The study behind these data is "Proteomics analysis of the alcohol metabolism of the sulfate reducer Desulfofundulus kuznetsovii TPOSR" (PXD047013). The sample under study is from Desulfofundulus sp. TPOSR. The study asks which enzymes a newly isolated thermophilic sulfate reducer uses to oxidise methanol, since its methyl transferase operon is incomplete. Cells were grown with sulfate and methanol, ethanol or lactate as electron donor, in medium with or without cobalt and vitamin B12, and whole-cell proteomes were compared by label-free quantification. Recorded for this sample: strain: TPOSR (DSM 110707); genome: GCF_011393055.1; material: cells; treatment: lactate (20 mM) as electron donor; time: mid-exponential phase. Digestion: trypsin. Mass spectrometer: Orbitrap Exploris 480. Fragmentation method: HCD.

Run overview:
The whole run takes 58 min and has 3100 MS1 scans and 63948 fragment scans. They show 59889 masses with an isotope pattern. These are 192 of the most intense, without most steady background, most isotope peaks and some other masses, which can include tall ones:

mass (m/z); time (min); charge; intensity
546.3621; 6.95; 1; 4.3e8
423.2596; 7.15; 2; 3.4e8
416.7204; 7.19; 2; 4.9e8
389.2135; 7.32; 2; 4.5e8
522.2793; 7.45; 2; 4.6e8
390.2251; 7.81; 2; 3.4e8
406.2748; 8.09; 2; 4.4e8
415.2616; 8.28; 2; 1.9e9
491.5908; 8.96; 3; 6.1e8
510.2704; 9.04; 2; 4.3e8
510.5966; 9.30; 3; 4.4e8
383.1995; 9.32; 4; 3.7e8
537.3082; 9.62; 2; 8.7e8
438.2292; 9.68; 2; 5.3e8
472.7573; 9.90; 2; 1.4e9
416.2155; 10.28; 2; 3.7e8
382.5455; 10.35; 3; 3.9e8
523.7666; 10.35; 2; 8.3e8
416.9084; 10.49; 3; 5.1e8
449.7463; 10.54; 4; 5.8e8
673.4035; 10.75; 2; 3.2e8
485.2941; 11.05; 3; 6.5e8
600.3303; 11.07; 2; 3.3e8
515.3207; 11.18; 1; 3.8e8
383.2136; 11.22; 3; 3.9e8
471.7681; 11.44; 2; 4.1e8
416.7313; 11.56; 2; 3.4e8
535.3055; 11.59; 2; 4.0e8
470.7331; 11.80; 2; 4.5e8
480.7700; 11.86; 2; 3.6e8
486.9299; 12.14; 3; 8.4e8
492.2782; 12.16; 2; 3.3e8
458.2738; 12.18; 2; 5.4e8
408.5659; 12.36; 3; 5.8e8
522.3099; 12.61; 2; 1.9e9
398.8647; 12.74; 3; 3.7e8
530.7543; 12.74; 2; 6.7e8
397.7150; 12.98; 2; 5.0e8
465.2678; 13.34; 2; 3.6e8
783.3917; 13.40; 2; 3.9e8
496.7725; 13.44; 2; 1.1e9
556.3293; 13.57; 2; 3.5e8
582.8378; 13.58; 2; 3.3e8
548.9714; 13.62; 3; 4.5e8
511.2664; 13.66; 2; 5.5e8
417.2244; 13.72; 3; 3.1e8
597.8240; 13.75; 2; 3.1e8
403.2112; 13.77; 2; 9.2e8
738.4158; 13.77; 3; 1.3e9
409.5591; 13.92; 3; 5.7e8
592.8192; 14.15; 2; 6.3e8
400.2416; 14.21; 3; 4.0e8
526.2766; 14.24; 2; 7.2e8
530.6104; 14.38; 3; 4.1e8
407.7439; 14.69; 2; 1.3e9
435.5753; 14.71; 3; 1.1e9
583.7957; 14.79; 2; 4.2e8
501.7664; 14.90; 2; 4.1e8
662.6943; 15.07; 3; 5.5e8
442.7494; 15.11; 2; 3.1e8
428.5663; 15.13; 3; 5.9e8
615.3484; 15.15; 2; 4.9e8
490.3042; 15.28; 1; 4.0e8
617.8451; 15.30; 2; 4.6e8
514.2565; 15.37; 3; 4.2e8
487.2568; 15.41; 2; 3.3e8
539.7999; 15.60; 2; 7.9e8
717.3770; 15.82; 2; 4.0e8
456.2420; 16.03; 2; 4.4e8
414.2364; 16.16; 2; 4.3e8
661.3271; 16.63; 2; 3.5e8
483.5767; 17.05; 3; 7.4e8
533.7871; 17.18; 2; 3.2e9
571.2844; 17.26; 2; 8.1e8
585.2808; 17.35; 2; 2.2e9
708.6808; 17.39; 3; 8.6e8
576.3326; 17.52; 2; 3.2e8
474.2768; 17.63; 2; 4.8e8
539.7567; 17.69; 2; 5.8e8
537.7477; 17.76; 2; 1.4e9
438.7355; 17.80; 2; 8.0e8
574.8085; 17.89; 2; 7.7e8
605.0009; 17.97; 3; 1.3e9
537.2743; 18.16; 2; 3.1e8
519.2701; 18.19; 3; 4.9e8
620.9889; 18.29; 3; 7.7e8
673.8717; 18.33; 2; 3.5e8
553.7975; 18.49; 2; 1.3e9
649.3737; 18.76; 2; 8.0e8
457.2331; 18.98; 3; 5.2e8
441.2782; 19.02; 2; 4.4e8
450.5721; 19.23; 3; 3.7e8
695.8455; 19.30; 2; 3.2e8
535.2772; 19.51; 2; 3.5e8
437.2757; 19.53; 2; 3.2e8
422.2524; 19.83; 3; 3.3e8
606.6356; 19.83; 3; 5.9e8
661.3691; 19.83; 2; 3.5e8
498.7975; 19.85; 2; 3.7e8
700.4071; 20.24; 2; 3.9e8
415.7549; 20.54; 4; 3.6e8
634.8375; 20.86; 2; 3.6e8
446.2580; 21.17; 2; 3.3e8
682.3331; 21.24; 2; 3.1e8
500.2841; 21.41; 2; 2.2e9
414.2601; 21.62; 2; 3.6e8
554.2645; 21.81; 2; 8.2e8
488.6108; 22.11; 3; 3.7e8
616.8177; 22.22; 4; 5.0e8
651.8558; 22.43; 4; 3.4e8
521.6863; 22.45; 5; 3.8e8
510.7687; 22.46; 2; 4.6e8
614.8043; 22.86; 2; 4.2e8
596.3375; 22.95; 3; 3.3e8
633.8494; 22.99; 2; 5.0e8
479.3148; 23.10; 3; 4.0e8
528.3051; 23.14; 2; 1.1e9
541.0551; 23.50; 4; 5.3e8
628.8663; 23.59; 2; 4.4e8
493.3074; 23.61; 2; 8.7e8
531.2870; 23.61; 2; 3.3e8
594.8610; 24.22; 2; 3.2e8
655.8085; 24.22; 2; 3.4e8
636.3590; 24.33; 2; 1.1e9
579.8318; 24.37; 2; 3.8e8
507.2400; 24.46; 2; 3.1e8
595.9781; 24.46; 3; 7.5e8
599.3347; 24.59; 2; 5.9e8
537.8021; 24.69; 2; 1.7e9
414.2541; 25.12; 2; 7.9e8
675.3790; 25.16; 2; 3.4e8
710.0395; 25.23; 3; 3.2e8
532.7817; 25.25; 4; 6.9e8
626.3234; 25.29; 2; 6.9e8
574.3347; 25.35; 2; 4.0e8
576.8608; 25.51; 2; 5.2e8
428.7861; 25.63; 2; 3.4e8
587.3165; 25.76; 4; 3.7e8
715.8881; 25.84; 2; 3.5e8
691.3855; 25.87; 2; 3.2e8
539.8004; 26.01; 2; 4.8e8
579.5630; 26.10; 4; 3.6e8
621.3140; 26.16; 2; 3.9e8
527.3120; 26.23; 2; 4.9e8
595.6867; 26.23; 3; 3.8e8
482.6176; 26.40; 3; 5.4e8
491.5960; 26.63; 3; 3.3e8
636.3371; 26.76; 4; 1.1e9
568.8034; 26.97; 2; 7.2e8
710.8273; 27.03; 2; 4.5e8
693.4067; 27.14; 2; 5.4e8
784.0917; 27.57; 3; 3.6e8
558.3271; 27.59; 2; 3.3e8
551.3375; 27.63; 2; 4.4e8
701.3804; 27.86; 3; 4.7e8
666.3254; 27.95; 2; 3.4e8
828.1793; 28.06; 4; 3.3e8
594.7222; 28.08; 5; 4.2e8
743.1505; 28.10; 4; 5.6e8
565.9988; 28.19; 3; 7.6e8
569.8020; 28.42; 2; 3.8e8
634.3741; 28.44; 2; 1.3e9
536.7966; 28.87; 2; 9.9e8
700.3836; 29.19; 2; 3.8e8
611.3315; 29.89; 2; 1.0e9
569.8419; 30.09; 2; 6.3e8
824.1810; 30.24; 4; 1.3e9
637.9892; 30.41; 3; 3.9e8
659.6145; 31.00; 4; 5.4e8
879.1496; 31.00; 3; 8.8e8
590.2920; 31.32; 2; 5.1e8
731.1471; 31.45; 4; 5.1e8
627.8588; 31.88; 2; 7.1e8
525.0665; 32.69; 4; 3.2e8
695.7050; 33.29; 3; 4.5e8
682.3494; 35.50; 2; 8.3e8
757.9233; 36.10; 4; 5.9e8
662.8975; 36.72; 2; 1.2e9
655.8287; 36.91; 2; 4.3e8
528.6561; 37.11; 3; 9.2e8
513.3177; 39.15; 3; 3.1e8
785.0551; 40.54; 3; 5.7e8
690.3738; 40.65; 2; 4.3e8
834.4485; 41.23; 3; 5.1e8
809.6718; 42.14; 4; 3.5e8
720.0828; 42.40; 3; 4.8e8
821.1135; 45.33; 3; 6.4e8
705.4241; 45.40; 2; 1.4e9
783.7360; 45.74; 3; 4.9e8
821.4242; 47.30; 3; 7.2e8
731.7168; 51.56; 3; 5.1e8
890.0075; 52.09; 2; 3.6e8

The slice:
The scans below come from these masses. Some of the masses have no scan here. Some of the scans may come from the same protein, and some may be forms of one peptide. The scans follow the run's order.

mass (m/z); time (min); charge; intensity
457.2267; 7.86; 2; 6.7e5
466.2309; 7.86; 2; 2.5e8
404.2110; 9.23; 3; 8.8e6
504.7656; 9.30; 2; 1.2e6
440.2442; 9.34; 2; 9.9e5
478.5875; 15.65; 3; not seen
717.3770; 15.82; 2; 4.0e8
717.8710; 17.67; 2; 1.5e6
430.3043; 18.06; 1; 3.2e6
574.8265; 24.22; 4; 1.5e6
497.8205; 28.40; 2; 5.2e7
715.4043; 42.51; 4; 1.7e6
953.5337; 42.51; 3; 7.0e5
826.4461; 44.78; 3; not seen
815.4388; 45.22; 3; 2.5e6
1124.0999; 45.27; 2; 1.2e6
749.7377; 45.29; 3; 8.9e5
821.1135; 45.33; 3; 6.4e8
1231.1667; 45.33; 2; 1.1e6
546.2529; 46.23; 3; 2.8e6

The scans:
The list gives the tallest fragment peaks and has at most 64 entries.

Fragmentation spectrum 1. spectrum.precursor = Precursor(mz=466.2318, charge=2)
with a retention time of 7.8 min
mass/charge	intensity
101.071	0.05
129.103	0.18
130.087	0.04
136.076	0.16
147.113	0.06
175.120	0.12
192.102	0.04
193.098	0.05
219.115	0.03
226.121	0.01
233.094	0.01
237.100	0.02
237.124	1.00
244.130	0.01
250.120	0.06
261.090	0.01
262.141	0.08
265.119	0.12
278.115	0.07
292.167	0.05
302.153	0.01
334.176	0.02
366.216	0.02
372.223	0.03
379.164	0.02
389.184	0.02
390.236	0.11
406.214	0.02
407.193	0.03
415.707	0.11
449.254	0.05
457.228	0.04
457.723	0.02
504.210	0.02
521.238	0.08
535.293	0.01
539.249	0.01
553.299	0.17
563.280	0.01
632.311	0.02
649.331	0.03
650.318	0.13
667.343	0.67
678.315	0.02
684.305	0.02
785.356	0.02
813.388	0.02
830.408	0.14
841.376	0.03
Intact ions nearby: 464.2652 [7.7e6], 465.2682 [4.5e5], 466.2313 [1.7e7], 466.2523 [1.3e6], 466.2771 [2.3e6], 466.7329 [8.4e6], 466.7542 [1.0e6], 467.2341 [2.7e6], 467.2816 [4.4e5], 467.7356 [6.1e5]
Peak annotations: 147.113 -> y1 +K | 262.141 -> y2 +D | 390.236 -> y3 +K | 553.299 -> y4 +Y | 667.343 -> y5 +N | 334.176 -> y5(2+) | 830.408 -> y6 +Y | 415.707 -> y6(2+) | 265.119 -> b2 +TY | 379.164 -> b3 +N | 785.356 -> b6 +YKD | 129.103 -> y1-H2O | 130.087 -> y1-NH3 | 244.130 -> y2-H2O | 372.223 -> y3-H2O | 535.293 -> y4-H2O | 649.331 -> y5-H2O | 650.318 -> y5-NH3 | 813.388 -> y6-NH3 | 407.193 -> y6-NH3(2+) | 237.124 -> a2 | 457.228 -> parent-H2O(2+) | 250.120 -> YN-CO internal | 278.115 -> YN internal | 292.167 -> YK internal | 521.238 -> NYKD internal | 136.076 -> Imm-Y
Match: TYNYKDK - confident

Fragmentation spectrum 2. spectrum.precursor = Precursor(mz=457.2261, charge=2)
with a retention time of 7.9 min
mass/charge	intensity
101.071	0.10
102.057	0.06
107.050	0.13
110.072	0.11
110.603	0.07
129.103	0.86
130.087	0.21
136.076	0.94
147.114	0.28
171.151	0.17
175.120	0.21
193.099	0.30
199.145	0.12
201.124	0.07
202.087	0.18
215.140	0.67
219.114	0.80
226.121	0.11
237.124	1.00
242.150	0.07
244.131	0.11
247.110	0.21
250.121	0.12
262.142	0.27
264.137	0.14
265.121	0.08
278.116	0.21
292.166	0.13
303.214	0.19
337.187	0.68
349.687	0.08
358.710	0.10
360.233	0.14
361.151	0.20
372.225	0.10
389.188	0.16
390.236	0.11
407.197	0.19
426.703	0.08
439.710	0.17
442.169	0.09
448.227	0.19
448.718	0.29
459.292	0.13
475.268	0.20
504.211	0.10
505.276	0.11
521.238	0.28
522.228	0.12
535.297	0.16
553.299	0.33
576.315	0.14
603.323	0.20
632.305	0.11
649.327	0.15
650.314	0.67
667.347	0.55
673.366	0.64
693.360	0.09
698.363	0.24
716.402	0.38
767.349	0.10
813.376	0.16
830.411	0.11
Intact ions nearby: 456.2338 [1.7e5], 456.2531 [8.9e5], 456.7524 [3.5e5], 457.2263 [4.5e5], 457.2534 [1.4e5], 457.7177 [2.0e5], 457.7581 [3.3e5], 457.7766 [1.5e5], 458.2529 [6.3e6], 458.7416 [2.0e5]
Against scan 1, the neutral mass is about 18.01 Da lighter. Shared peaks include that scan's y1, y2, y3, y4, y5 and y6. Shifted by that mass: scan 1's b2 to 247.110, b3 to 361.151, b6 to 767.349.
Peak annotations: 147.114 -> y1 +K | 262.142 -> y2 +D | 390.236 -> y3 +K | 553.299 -> y4 +Y | 667.347 -> y5 +N | 830.411 -> y6 +Y | 247.110 -> b2 +T[Dehydrated]Y | 361.151 -> b3 +N | 767.349 -> b6 +YKD | 129.103 -> y1-H2O | 130.087 -> y1-NH3 | 244.131 -> y2-H2O | 372.225 -> y3-H2O | 535.297 -> y4-H2O | 649.327 -> y5-H2O | 650.314 -> y5-NH3 | 813.376 -> y6-NH3 | 407.197 -> y6-NH3(2+) | 219.114 -> a2 | 448.227 -> parent-H2O(2+) | 448.718 -> parent-NH3(2+) | 521.238 -> NYKD internal | 136.076 -> Imm-Y
Match: T[Dehydrated]YNYKDK - fairly confident

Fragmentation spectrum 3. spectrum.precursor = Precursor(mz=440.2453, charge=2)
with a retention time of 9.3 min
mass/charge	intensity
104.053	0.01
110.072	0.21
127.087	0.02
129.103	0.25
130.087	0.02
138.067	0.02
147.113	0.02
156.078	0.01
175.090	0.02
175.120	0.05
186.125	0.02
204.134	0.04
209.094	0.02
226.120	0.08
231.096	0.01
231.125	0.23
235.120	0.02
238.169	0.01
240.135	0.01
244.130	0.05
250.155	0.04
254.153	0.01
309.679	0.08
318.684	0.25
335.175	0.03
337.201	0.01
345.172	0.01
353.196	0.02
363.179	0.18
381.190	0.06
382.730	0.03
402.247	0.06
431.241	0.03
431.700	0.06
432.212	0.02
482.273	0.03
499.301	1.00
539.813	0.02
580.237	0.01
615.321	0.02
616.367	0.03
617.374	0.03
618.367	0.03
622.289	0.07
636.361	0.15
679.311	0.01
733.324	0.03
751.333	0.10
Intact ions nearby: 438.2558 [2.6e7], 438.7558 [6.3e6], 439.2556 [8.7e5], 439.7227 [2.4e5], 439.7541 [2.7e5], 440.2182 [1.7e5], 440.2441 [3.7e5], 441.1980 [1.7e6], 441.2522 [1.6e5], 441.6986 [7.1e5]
Peak annotations: 175.120 -> y1 +R | 402.247 -> y4 +GVA | 499.301 -> y5 +P | 250.155 -> y5(2+) | 636.361 -> y6 +H | 318.684 -> y6(2+) | 382.730 -> y7(2+) +K | 244.130 -> b2 +DK | 381.190 -> b3 +H | 482.273 -> y5-NH3 | 226.120 -> b2-H2O | 363.179 -> b3-H2O | 353.196 -> a3 | 431.241 -> parent-H2O(2+) | 235.120 -> HP internal | 254.153 -> PGV internal | 110.072 -> Imm-H
Match: DKHPGVAR - confident

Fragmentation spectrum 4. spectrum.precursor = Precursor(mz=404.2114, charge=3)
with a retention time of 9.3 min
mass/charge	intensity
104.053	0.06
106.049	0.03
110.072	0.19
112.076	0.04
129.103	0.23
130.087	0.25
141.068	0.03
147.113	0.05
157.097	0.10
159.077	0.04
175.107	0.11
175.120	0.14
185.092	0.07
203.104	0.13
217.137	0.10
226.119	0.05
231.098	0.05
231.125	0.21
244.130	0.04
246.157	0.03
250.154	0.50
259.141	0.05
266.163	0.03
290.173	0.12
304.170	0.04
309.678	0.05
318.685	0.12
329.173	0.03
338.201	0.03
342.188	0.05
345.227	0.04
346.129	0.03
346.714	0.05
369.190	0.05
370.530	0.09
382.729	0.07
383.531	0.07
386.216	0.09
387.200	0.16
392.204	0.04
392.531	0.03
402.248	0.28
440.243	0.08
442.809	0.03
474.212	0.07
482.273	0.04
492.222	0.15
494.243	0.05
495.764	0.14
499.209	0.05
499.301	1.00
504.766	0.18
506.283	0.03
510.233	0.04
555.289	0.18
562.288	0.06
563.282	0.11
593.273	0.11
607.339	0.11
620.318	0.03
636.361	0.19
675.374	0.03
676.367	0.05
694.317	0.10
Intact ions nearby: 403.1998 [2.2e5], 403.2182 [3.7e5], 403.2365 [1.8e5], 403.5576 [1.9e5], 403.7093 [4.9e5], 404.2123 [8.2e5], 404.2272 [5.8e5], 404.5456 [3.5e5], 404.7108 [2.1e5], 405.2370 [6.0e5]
Relative to scan 3, the neutral mass is about 331.14 Da heavier. Recurring here: scan 3's y1, y4, y5, y5(2+), y6, y6(2+) and y7(2+).
Peak annotations: 175.120 -> y1 +R | 246.157 -> y2 +A | 345.227 -> y3 +V | 402.248 -> y4 +G | 499.301 -> y5 +P | 250.154 -> y5(2+) | 636.361 -> y6 +H | 318.685 -> y6(2+) | 382.729 -> y7(2+) +K | 440.243 -> y8(2+) +D | 504.766 -> y9(2+) +E | 555.289 -> y10(2+) +T | 370.530 -> y10(3+) | 203.104 -> b2 +TT | 482.273 -> y5-NH3 | 495.764 -> y9-H2O(2+) | 185.092 -> b2-H2O | 694.317 -> b6-H2O | 175.107 -> a2 | 129.103 -> GV-CO internal | 157.097 -> GV internal | 231.098 -> TE internal | 244.130 -> DK internal | 266.163 -> KH internal | 346.129 -> TED internal | 510.233 -> EDKH internal | 110.072 -> Imm-H
Match: TTEDKHPGVAR - confident

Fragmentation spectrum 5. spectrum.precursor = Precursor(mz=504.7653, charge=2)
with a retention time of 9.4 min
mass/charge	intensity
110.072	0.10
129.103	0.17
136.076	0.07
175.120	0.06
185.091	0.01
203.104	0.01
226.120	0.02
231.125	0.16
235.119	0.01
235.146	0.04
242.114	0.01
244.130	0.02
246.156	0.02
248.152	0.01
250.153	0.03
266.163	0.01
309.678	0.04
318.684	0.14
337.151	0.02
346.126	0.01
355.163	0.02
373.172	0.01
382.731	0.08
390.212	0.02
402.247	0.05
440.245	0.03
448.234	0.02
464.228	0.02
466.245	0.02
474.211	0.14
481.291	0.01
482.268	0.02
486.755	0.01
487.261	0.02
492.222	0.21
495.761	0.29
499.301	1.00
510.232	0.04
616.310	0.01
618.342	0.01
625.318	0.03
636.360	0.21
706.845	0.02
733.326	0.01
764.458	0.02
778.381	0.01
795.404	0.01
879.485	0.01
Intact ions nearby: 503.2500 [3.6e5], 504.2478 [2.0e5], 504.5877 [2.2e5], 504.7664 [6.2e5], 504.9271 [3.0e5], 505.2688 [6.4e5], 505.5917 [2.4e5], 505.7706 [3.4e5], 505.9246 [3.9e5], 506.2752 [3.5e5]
Compared with scan 3, the neutral mass is about 129.04 Da heavier. The peaks in common include scan 3's y1, y4, y5, y5(2+), y6, y6(2+) and y7(2+). Moved by the same mass: that scan's b2 to 373.172 (b3 here), b3 to 510.232 (b4 here).
Peak annotations: 175.120 -> y1 +R | 246.156 -> y2 +A | 402.247 -> y4 +GV | 499.301 -> y5 +P | 250.153 -> y5(2+) | 636.360 -> y6 +H | 318.684 -> y6(2+) | 764.458 -> y7 +K | 382.731 -> y7(2+) | 879.485 -> y8 +D | 440.245 -> y8(2+) | 373.172 -> b3 +EDK | 510.232 -> b4 +H | 355.163 -> b3-H2O | 492.222 -> b4-H2O | 495.761 -> parent-H2O(2+) | 235.119 -> HP internal | 244.130 -> DK internal | 266.163 -> KH internal | 110.072 -> Imm-H
Match: EDKHPGVAR - confident

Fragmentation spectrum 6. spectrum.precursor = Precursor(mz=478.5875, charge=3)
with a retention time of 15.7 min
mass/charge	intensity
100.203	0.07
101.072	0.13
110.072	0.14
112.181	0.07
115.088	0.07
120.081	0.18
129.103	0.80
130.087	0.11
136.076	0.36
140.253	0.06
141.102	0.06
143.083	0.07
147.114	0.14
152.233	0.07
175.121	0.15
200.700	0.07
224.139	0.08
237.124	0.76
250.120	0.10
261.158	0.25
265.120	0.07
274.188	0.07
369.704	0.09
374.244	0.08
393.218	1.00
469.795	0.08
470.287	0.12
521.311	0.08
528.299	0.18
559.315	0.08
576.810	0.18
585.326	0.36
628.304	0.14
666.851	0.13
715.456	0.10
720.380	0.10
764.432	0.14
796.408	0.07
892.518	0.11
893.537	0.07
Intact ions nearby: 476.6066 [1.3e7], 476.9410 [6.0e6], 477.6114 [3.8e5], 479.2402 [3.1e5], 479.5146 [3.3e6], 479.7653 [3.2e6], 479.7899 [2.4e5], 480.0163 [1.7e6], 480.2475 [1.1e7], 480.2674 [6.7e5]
Against scan 1, the neutral mass is about 502.29 Da heavier. The peaks in common include that scan's b2 and y1. Moved by the same mass, divided by the ion's charge: scan 1's y2 to 764.432 (y7 here), y3 to 892.518 (y8 here), y5(2+) to 585.326 (y10(2+) here), y6(2+) to 666.851 (y11(2+) here).
Peak annotations: 147.114 -> y1 +K | 261.158 -> y3 +GG | 374.244 -> y4 +I | 521.311 -> y5 +F | 764.432 -> y7 +DK | 892.518 -> y8 +K | 528.299 -> y9(2+) +Y | 585.326 -> y10(2+) +N | 666.851 -> y11(2+) +Y | 265.120 -> b2 +TY | 129.103 -> y1-H2O | 130.087 -> y1-NH3 | 576.810 -> y10-NH3(2+) | 237.124 -> a2 | 120.081 -> Imm-F | 136.076 -> Imm-Y
Match: TYNYKDKFIGGK - confident

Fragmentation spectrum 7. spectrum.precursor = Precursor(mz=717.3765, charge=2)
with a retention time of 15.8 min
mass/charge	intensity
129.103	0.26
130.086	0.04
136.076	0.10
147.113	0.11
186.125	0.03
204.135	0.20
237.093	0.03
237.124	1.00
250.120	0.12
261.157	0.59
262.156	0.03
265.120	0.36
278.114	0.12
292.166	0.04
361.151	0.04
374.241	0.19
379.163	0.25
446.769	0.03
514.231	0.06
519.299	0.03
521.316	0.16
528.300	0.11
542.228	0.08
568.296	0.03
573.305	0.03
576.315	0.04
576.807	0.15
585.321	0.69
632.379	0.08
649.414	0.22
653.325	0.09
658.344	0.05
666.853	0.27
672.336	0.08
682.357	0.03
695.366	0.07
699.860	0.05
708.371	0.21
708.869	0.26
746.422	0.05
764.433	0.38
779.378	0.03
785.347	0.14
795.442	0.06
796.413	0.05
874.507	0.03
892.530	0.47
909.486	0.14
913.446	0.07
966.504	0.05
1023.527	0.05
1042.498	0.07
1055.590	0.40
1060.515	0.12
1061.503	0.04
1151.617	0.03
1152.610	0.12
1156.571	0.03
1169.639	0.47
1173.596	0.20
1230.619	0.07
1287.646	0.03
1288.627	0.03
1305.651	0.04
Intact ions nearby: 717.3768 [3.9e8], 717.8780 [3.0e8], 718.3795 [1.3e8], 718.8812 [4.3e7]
Same neutral mass as scan 6, in a different charge state and at about the same time. Shared peaks include scan 6's y3, y4, y5, y7, y8, y9(2+), y10(2+) and y11(2+).
Peak annotations: 147.113 -> y1 +K | 204.135 -> y2 +G | 261.157 -> y3 +G | 374.241 -> y4 +I | 521.316 -> y5 +F | 764.433 -> y7 +DK | 892.530 -> y8 +K | 446.769 -> y8(2+) | 1055.590 -> y9 +Y | 528.300 -> y9(2+) | 1169.639 -> y10 +N | 585.321 -> y10(2+) | 666.853 -> y11(2+) +Y | 265.120 -> b2 +TY | 379.163 -> b3 +N | 542.228 -> b4 +Y | 785.347 -> b6 +KD | 913.446 -> b7 +K | 1060.515 -> b8 +F | 1173.596 -> b9 +I | 1230.619 -> b10 +G | 1287.646 -> b11 +G | 129.103 -> y1-H2O | 130.086 -> y1-NH3 | 186.125 -> y2-H2O | 632.379 -> y6-NH3 | 746.422 -> y7-H2O | 519.299 -> y9-H2O(2+) | 1151.617 -> y10-H2O | 1152.610 -> y10-NH3 | 576.315 -> y10-H2O(2+) | 576.807 -> y10-NH3(2+) | 658.344 -> y11-NH3(2+) | 361.151 -> b3-H2O | 1042.498 -> b8-H2O | 1156.571 -> b9-NH3 | 237.124 -> a2 | 514.231 -> a4 | 708.371 -> parent-H2O(2+) | 708.869 -> parent-NH3(2+) | 250.120 -> YN-CO internal | 278.114 -> YN internal | 292.166 -> YK internal | 136.076 -> Imm-Y
Match: TYNYKDKFIGGK - confident

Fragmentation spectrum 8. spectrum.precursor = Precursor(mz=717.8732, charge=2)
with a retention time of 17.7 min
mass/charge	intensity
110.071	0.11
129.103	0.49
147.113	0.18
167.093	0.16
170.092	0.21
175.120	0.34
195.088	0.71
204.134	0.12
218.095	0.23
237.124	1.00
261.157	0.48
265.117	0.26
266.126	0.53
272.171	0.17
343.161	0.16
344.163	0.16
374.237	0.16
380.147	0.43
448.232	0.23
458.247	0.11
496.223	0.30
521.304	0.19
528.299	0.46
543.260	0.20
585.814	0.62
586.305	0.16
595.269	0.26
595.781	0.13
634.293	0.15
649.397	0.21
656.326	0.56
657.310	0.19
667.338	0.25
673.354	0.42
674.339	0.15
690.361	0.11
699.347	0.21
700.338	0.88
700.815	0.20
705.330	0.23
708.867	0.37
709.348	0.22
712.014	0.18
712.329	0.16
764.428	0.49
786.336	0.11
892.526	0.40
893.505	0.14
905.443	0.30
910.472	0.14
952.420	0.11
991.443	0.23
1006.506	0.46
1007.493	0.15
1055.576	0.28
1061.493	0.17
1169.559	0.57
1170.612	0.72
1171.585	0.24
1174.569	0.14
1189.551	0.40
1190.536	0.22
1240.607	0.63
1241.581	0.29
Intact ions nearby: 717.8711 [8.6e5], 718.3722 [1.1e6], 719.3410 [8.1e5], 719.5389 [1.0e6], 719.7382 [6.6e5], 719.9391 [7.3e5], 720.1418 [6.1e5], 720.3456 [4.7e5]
Against scan 6, this peptide measures about 0.99 Da heavier. The peaks in common include scan 6's b2, y1, y3, y4, y5, y7, y8 and y9(2+). Shifted by that mass, divided by the ion's charge: that scan's y10(2+) to 585.814, y11(2+) to 667.338.
Peak annotations: 147.113 -> y1 +K | 204.134 -> y2 +G | 261.157 -> y3 +G | 374.237 -> y4 +I | 521.304 -> y5 +F | 649.397 -> y6 +K | 764.428 -> y7 +D | 892.526 -> y8 +K | 1055.576 -> y9 +Y | 528.299 -> y9(2+) | 1170.612 -> y10 +N[Deamidated] | 585.814 -> y10(2+) | 667.338 -> y11(2+) +Y | 265.117 -> b2 +TY | 380.147 -> b3 +N[Deamidated] | 786.336 -> b6 +YKD | 1061.493 -> b8 +KF | 1174.569 -> b9 +I | 129.103 -> y1-H2O | 237.124 -> a2 | 708.867 -> parent-H2O(2+) | 709.348 -> parent-NH3(2+)
Match: TYN[Deamidated]YKDKFIGGK - confident

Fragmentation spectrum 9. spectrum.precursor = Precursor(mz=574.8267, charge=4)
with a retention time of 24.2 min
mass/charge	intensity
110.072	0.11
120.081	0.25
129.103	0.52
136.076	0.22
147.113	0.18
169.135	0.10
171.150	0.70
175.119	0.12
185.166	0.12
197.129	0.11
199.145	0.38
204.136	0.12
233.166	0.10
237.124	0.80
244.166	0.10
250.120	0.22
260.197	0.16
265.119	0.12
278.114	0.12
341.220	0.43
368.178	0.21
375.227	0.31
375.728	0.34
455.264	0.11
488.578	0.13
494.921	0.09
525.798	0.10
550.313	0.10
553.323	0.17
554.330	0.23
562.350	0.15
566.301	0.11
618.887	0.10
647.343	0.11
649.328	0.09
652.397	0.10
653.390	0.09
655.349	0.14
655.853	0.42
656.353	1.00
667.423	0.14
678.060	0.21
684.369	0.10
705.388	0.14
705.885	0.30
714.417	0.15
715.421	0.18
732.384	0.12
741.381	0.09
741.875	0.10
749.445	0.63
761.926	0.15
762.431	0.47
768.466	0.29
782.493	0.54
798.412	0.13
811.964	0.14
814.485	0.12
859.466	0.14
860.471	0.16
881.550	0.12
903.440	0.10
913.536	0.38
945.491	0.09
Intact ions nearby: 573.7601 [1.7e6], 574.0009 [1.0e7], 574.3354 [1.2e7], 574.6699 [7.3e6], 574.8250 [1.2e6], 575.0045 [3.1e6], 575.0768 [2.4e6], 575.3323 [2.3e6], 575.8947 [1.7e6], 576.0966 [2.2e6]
Peak annotations: 147.113 -> y1 +K | 244.166 -> y2 +P | 341.220 -> y3 +P | 455.264 -> y4 +N | 554.330 -> y5 +V | 667.423 -> y6 +L | 768.466 -> y7 +T | 881.550 -> y8 +I | 562.350 -> y11(2+) +GGK | 618.887 -> y12(2+) +I | 678.060 -> y18(3+) | 265.119 -> b2 +TY | 129.103 -> y1-H2O | 375.728 -> y7-H2O(2+) | 237.124 -> a2 | 120.081 -> Imm-F | 136.076 -> Imm-Y
Match: TYNYKDKFIGGKITLVNPPK - confident

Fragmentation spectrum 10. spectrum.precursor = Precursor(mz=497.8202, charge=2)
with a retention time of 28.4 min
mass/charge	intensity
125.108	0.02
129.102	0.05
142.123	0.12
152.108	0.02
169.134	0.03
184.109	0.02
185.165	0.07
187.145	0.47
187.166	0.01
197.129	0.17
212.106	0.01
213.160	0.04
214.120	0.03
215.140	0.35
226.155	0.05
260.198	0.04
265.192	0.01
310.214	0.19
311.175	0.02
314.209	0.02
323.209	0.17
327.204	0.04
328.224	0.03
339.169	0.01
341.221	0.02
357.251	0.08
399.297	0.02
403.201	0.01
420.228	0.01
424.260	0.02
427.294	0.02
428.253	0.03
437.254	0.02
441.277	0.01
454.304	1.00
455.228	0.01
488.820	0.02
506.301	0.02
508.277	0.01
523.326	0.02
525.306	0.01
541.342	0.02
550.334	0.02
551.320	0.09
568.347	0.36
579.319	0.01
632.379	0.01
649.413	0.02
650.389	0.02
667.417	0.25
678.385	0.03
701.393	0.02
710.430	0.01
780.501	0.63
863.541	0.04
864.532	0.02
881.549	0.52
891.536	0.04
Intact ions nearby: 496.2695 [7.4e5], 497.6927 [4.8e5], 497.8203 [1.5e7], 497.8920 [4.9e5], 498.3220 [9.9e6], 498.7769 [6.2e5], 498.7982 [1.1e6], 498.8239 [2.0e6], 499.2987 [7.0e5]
Peak annotations: 260.198 -> y2 +KI | 357.251 -> y3 +P | 454.304 -> y4 +P | 568.347 -> y5 +N | 667.417 -> y6 +V | 780.501 -> y7 +L | 881.549 -> y8 +T | 441.277 -> y8(2+) | 215.140 -> b2 +IT | 328.224 -> b3 +L | 427.294 -> b4 +V | 541.342 -> b5 +N | 863.541 -> b8 +PPK | 551.320 -> y5-NH3 | 650.389 -> y6-NH3 | 197.129 -> b2-H2O | 310.214 -> b3-H2O | 523.326 -> b5-H2O | 187.145 -> a2 | 399.297 -> a4 | 488.820 -> parent-H2O(2+) | 185.165 -> LV-CO internal | 213.160 -> LV internal | 214.120 -> VN internal | 226.155 -> PK internal | 311.175 -> VNP internal | 314.209 -> TLV internal | 323.209 -> PPK internal | 327.204 -> LVN internal | 424.260 -> LVNP internal | 428.253 -> TLVN internal | 437.254 -> NPPK internal
Match: ITLVNPPKI - confident

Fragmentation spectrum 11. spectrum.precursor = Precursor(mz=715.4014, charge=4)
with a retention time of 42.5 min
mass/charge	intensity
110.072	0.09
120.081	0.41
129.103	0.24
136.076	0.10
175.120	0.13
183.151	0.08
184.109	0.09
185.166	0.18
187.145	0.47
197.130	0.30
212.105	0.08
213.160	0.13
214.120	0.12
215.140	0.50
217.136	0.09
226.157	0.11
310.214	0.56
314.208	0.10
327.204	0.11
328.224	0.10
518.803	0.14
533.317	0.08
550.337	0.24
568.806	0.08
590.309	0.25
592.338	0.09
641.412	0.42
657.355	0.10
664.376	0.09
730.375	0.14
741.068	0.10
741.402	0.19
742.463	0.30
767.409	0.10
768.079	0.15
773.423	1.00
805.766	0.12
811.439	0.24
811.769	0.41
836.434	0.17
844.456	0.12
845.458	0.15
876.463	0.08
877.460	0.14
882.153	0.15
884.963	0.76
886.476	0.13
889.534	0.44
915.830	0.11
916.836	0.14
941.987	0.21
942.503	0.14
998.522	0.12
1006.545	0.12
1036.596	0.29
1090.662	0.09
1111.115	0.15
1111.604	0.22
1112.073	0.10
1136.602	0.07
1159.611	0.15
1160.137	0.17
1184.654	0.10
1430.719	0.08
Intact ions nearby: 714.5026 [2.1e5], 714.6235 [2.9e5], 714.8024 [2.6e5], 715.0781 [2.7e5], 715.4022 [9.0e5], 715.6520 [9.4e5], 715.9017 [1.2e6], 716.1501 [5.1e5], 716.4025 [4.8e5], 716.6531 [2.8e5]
Peak annotations: 175.120 -> y1 +R | 641.412 -> y5 | 742.463 -> y6 +T | 889.534 -> y7 +F | 1036.596 -> y8 +F | 518.803 -> y8(2+) | 592.338 -> y9(2+) +F | 836.434 -> y13(2+) | 884.963 -> y14(2+) +P | 590.309 -> y14(3+) | 941.987 -> y15(2+) +N | 998.522 -> y16(2+) +I | 741.068 -> y18(3+) +PK | 773.423 -> y19(3+) +P | 811.439 -> y20(3+) +N | 844.456 -> y21(3+) +V | 882.153 -> y22(3+) +L | 915.830 -> y23(3+) +T | 215.140 -> b2 +IT | 328.224 -> b3 +L | 1090.662 -> b10 | 197.130 -> b2-H2O | 310.214 -> b3-H2O | 187.145 -> a2 | 184.109 -> NP-CO internal | 185.166 -> LV-CO internal | 212.105 -> NP internal | 213.160 -> LV internal | 214.120 -> VN internal | 226.157 -> PK internal | 314.208 -> TLV internal | 327.204 -> LVN internal | 550.337 -> PPKIN internal | 120.081 -> Imm-F | 741.402 -> y18(3+) 13C | 811.769 -> y20(3+) 13C
Match: ITLVNPPKINPPFDEFFFTPKQLR - confident

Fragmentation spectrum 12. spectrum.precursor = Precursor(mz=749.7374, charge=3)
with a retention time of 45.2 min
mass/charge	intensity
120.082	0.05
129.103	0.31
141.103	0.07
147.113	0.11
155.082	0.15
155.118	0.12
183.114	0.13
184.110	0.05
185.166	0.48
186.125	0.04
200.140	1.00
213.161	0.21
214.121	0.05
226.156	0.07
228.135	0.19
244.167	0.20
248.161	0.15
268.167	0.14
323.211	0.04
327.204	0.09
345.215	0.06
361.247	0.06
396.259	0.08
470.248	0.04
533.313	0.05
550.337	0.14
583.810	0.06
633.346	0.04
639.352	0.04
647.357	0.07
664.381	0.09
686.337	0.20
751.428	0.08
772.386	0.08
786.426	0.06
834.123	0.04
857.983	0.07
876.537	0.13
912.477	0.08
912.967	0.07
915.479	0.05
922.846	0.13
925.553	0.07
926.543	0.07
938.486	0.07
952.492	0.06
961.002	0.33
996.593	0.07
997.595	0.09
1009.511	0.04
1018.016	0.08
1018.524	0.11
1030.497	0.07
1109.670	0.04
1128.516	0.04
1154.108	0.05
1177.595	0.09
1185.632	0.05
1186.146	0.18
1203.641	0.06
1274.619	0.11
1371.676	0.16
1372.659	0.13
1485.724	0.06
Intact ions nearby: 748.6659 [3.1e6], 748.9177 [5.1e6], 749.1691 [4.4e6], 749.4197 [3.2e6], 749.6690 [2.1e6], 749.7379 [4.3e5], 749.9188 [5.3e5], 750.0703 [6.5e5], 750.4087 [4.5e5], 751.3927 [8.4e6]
Peak annotations: 147.113 -> y1 +K | 244.167 -> y2 +P | 345.215 -> y3 +T | 639.352 -> y5 +FF | 786.426 -> y6 +F | 1030.497 -> y8 +DE | 1274.619 -> y10 +PF | 1371.676 -> y11 +P | 686.337 -> y11(2+) | 1485.724 -> y12 +N | 912.477 -> y15(2+) +PKI | 961.002 -> y16(2+) +P | 1018.016 -> y17(2+) +N | 213.161 -> b2 +LV | 327.204 -> b3 +N | 876.537 -> b8 | 129.103 -> y1-H2O | 226.156 -> y2-H2O | 952.492 -> y16-NH3(2+) | 1009.511 -> y17-NH3(2+) | 185.166 -> a2 | 323.211 -> PPK internal | 550.337 -> PPKIN internal | 120.082 -> Imm-F | 1018.524 -> y17(2+) 13C
Match: LVNPPKINPPFDEFFFTPK - confident

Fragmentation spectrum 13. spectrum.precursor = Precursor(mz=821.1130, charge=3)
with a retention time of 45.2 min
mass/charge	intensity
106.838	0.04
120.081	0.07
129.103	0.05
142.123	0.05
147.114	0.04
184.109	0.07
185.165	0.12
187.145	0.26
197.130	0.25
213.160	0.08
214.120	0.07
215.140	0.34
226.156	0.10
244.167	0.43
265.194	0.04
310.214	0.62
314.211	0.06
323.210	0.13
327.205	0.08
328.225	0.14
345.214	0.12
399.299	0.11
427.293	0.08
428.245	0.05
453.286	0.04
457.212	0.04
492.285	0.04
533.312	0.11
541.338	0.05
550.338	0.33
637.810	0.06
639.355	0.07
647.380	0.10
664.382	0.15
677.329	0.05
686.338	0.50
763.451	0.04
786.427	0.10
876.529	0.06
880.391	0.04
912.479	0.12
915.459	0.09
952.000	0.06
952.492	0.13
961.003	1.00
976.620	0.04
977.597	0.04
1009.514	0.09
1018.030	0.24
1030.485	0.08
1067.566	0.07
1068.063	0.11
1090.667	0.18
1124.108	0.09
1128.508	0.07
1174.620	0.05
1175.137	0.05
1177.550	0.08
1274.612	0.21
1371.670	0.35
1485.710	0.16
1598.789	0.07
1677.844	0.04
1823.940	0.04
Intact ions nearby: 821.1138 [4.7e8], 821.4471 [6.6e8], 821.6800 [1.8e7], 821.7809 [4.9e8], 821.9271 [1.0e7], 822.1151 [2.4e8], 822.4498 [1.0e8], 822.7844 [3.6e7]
Relative to scan 12, the neutral mass is about 214.13 Da heavier. Shared peaks include that scan's y8, y10, y11, y11(2+), y12, y15(2+), y16(2+) and y17(2+). Moved by the same mass: scan 12's b2 to 427.293 (b4 here), b3 to 541.338 (b5 here), b8 to 1090.667 (b10 here).
Peak annotations: 147.114 -> y1 +K | 244.167 -> y2 +P | 345.214 -> y3 +T | 492.285 -> y4 +F | 639.355 -> y5 +F | 786.427 -> y6 +F | 915.459 -> y7 +E | 1030.485 -> y8 +D | 1177.550 -> y9 +F | 1274.612 -> y10 +P | 637.810 -> y10(2+) | 1371.670 -> y11 +P | 686.338 -> y11(2+) | 1485.710 -> y12 +N | 1598.789 -> y13 +I | 1823.940 -> y15 +PK | 912.479 -> y15(2+) | 961.003 -> y16(2+) +P | 1018.030 -> y17(2+) +N | 1067.566 -> y18(2+) +V | 1124.108 -> y19(2+) +L | 1174.620 -> y20(2+) +T | 215.140 -> b2 +IT | 328.225 -> b3 +L | 427.293 -> b4 +V | 541.338 -> b5 +N | 976.620 -> b9 | 1090.667 -> b10 +N | 129.103 -> y1-H2O | 226.156 -> y2-H2O | 327.205 -> y3-H2O | 677.329 -> y11-H2O(2+) | 952.000 -> y16-H2O(2+) | 952.492 -> y16-NH3(2+) | 1009.514 -> y17-NH3(2+) | 197.130 -> b2-H2O | 310.214 -> b3-H2O | 187.145 -> a2 | 399.299 -> a4 | 185.165 -> LV-CO internal | 213.160 -> LV internal | 214.120 -> VN internal | 314.211 -> TLV internal | 323.210 -> PPK internal | 453.286 -> PKIN internal | 457.212 -> PPFD internal | 550.338 -> PPKIN internal | 120.081 -> Imm-F | 1068.063 -> y18(2+) 13C
Match: ITLVNPPKINPPFDEFFFTPK - confident

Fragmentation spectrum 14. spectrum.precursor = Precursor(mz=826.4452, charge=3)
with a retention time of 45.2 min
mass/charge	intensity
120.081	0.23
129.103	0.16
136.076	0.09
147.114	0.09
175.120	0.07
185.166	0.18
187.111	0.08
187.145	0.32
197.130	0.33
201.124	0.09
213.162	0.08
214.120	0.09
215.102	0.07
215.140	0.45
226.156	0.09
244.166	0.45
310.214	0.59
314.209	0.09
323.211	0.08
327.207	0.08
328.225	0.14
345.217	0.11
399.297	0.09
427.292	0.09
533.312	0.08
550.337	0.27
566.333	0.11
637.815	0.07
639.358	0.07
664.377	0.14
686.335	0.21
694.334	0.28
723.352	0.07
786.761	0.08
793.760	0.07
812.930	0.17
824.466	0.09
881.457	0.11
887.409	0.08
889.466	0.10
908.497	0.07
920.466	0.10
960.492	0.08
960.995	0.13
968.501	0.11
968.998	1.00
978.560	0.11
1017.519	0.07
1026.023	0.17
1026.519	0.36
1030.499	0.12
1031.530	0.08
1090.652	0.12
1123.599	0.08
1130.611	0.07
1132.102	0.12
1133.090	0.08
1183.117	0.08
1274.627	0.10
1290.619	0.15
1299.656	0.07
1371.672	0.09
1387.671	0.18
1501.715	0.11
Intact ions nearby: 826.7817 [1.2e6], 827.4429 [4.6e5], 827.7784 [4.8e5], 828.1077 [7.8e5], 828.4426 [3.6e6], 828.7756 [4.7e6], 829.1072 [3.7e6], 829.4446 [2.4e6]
Relative to scan 13, this peptide measures about 16.00 Da heavier. Recurring here: that scan's b10, y1, y2, y3, y5, y8, y10 and y10(2+). Moved by the same mass, divided by the ion's charge: that scan's y11 to 1387.671, y11(2+) to 694.334, y12 to 1501.715, y15(2+) to 920.466, y16(2+) to 968.998.
Peak annotations: 147.114 -> y1 +K | 244.166 -> y2 +P | 345.217 -> y3 +T | 639.358 -> y5 +FF | 1030.499 -> y8 +DEF | 1274.627 -> y10 +PF | 637.815 -> y10(2+) | 1387.671 -> y11 +P[Oxidation] | 694.334 -> y11(2+) | 1501.715 -> y12 +N | 920.466 -> y15(2+) +PKI | 968.998 -> y16(2+) +P | 1026.023 -> y17(2+) +N | 1132.102 -> y19(2+) +LV | 215.140 -> b2 +IT | 328.225 -> b3 +L | 427.292 -> b4 +V | 1090.652 -> b10 | 129.103 -> y1-H2O | 226.156 -> y2-H2O | 327.207 -> y3-H2O | 960.492 -> y16-NH3(2+) | 1017.519 -> y17-NH3(2+) | 1123.599 -> y19-NH3(2+) | 197.130 -> b2-H2O | 310.214 -> b3-H2O | 187.145 -> a2 | 399.297 -> a4 | 185.166 -> LV-CO internal | 213.162 -> LV internal | 214.120 -> VN internal | 314.209 -> TLV internal | 323.211 -> PPK internal | 550.337 -> PPKIN internal | 566.333 -> PKINP[Oxidation] internal | 120.081 -> Imm-F | 960.995 -> y16-NH3(2+) 13C | 1026.519 -> y17(2+) 13C
Match: ITLVNPPKINP[Oxidation]PFDEFFFTPK - tentative; alternatively ITLVNPPKINPP[Oxidation]FDEFFFTPK - doubtful

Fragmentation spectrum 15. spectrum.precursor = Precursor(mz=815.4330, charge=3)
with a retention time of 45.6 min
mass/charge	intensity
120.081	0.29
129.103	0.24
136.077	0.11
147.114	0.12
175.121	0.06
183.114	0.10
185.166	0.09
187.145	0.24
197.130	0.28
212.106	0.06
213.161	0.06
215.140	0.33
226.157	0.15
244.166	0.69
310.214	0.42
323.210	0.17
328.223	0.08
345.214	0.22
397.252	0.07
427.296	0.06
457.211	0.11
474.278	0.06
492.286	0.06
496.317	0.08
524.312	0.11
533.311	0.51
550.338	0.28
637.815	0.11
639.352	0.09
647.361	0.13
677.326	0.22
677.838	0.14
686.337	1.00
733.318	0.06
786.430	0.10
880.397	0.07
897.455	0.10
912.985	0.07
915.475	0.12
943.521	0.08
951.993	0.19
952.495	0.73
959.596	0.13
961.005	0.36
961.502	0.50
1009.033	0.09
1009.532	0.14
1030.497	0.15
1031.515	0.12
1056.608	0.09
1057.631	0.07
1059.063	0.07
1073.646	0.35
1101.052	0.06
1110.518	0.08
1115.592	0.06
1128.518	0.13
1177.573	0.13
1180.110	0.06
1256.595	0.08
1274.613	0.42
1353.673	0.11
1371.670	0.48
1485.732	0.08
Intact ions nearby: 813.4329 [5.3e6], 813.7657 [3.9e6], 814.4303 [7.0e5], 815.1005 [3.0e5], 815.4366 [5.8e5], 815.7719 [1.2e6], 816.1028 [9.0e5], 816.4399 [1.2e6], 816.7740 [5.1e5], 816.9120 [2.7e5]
Compared with scan 13, this peptide measures about 17.04 Da lighter. The peaks in common include scan 13's y8, y9, y10, y10(2+), y11, y11(2+), y12 and y16(2+). Moved by the same mass, divided by the ion's charge: that scan's b9 to 959.596, b10 to 1073.646, y17(2+) to 1009.532, y18(2+) to 1059.063, y19(2+) to 1115.592.
Peak annotations: 147.114 -> y1 +K | 244.166 -> y2 +P | 345.214 -> y3 +T | 492.286 -> y4 +F | 639.352 -> y5 +F | 786.430 -> y6 +F | 915.475 -> y7 +E | 1030.497 -> y8 +D | 1177.573 -> y9 +F | 1274.613 -> y10 +P | 637.815 -> y10(2+) | 1371.670 -> y11 +P | 686.337 -> y11(2+) | 1485.732 -> y12 +N | 961.005 -> y16(2+) | 1009.532 -> y17(2+) +N[Ammonia-loss] | 1059.063 -> y18(2+) +V | 1115.592 -> y19(2+) +L | 215.140 -> b2 +IT | 328.223 -> b3 +L | 427.296 -> b4 +V | 524.312 -> b5 +N[Ammonia-loss] | 959.596 -> b9 | 1073.646 -> b10 +N | 129.103 -> y1-H2O | 226.157 -> y2-H2O | 474.278 -> y4-H2O | 897.455 -> y7-H2O | 1256.595 -> y10-H2O | 1353.673 -> y11-H2O | 677.326 -> y11-H2O(2+) | 677.838 -> y11-NH3(2+) | 951.993 -> y16-H2O(2+) | 952.495 -> y16-NH3(2+) | 197.130 -> b2-H2O | 310.214 -> b3-H2O | 1056.608 -> b10-NH3 | 187.145 -> a2 | 496.317 -> a5 | 185.166 -> LV-CO internal | 212.106 -> NP internal | 213.161 -> LV internal | 323.210 -> PPK internal | 457.211 -> PPFD internal | 550.338 -> PPKIN internal | 120.081 -> Imm-F | 961.502 -> y16(2+) 13C
Match: ITLVN[Ammonia-loss]PPKINPPFDEFFFTPK - fairly confident

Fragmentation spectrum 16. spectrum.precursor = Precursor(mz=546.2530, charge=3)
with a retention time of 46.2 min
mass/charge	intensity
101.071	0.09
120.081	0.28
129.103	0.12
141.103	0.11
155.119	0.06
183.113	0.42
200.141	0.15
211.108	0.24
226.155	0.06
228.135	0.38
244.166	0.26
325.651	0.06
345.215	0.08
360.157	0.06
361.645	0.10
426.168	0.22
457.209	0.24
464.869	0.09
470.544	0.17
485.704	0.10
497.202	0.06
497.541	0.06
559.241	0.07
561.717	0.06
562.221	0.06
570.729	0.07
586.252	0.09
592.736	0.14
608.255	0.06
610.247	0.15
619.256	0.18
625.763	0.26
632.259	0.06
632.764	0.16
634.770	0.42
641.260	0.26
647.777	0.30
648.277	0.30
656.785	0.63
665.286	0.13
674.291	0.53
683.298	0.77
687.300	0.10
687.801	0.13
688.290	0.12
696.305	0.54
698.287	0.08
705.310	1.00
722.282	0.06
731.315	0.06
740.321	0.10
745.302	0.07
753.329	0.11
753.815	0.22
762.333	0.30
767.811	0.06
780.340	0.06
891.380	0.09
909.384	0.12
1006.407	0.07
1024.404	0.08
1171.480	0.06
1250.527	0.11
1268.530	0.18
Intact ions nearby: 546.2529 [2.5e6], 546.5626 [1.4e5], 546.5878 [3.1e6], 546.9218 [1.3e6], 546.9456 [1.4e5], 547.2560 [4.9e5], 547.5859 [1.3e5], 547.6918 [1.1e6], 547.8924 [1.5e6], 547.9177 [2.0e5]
Against scan 13, this peptide measures about 824.58 Da lighter. Recurring here: scan 13's y2 and y3. Moved by the same mass, divided by the ion's charge: that scan's y20(2+) to 762.333 (y12(2+) here).
Peak annotations: 244.166 -> y2 +PK | 345.215 -> y3 +T | 608.255 -> y9(2+) | 656.785 -> y10(2+) +P | 705.310 -> y11(2+) +P | 470.544 -> y11(3+) | 762.333 -> y12(2+) +N | 228.135 -> b2 +IN | 722.282 -> b6 | 129.103 -> y1-H2O | 226.155 -> y2-H2O | 647.777 -> y10-H2O(2+) | 648.277 -> y10-NH3(2+) | 696.305 -> y11-H2O(2+) | 753.329 -> y12-H2O(2+) | 753.815 -> y12-NH3(2+) | 211.108 -> b2-NH3 | 200.141 -> a2 | 120.081 -> Imm-F
Match: INPPFDEFFFTPK plus a calcium ion in place of two protons (+37.947 Da), site not determined - fairly confident

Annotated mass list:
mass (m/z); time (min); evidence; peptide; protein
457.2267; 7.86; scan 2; T[Dehydrated]YNYKDK; sulfate adenylyltransferase (A0A1M6L4S9)
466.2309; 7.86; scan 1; TYNYKDK; sulfate adenylyltransferase (A0A1M6L4S9)
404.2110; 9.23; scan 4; TTEDKHPGVAR; sulfate adenylyltransferase (A0A1M6L4S9)
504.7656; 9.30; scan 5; EDKHPGVAR; sulfate adenylyltransferase (A0A1M6L4S9)
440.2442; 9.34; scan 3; DKHPGVAR; sulfate adenylyltransferase (A0A1M6L4S9)
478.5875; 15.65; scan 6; TYNYKDKFIGGK; sulfate adenylyltransferase (A0A1M6L4S9)
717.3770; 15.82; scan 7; TYNYKDKFIGGK; sulfate adenylyltransferase (A0A1M6L4S9)
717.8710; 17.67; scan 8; TYN[Deamidated]YKDKFIGGK; sulfate adenylyltransferase (A0A1M6L4S9)
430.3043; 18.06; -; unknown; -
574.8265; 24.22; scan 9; TYNYKDKFIGGKITLVNPPK; sulfate adenylyltransferase (A0A1M6L4S9)
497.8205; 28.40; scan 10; ITLVNPPKI; sulfate adenylyltransferase (A0A1M6L4S9)
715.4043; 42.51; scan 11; ITLVNPPKINPPFDEFFFTPKQLR; sulfate adenylyltransferase (A0A1M6L4S9)
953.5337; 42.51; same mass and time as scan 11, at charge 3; ITLVNPPKINPPFDEFFFTPKQLR; sulfate adenylyltransferase (A0A1M6L4S9)
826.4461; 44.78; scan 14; ITLVNPPKINP[Oxidation]PFDEFFFTPK (site uncertain); sulfate adenylyltransferase (A0A1M6L4S9)
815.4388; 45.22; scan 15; ITLVN[Ammonia-loss]PPKINPPFDEFFFTPK; sulfate adenylyltransferase (A0A1M6L4S9)
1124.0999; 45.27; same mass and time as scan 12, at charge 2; LVNPPKINPPFDEFFFTPK; sulfate adenylyltransferase (A0A1M6L4S9)
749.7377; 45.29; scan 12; LVNPPKINPPFDEFFFTPK; sulfate adenylyltransferase (A0A1M6L4S9)
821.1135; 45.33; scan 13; ITLVNPPKINPPFDEFFFTPK; sulfate adenylyltransferase (A0A1M6L4S9)
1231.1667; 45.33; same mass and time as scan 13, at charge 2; ITLVNPPKINPPFDEFFFTPK; sulfate adenylyltransferase (A0A1M6L4S9)
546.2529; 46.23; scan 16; INPPFDEFFFTPK plus a calcium ion in place of two protons (+37.947 Da), site not determined; sulfate adenylyltransferase (A0A1M6L4S9)

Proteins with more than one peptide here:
- Scans 1, 2, 3, 4, 5, 6, 7, 8, 9, 10, 11, 12, 13, 14, 15 and 16: 11 peptides of sulfate adenylyltransferase (SAMN02745219_03055, A0A1M6L4S9, Desulfofundulus thermosubterraneus). These scans cover residues 132-178 of its 420 residues.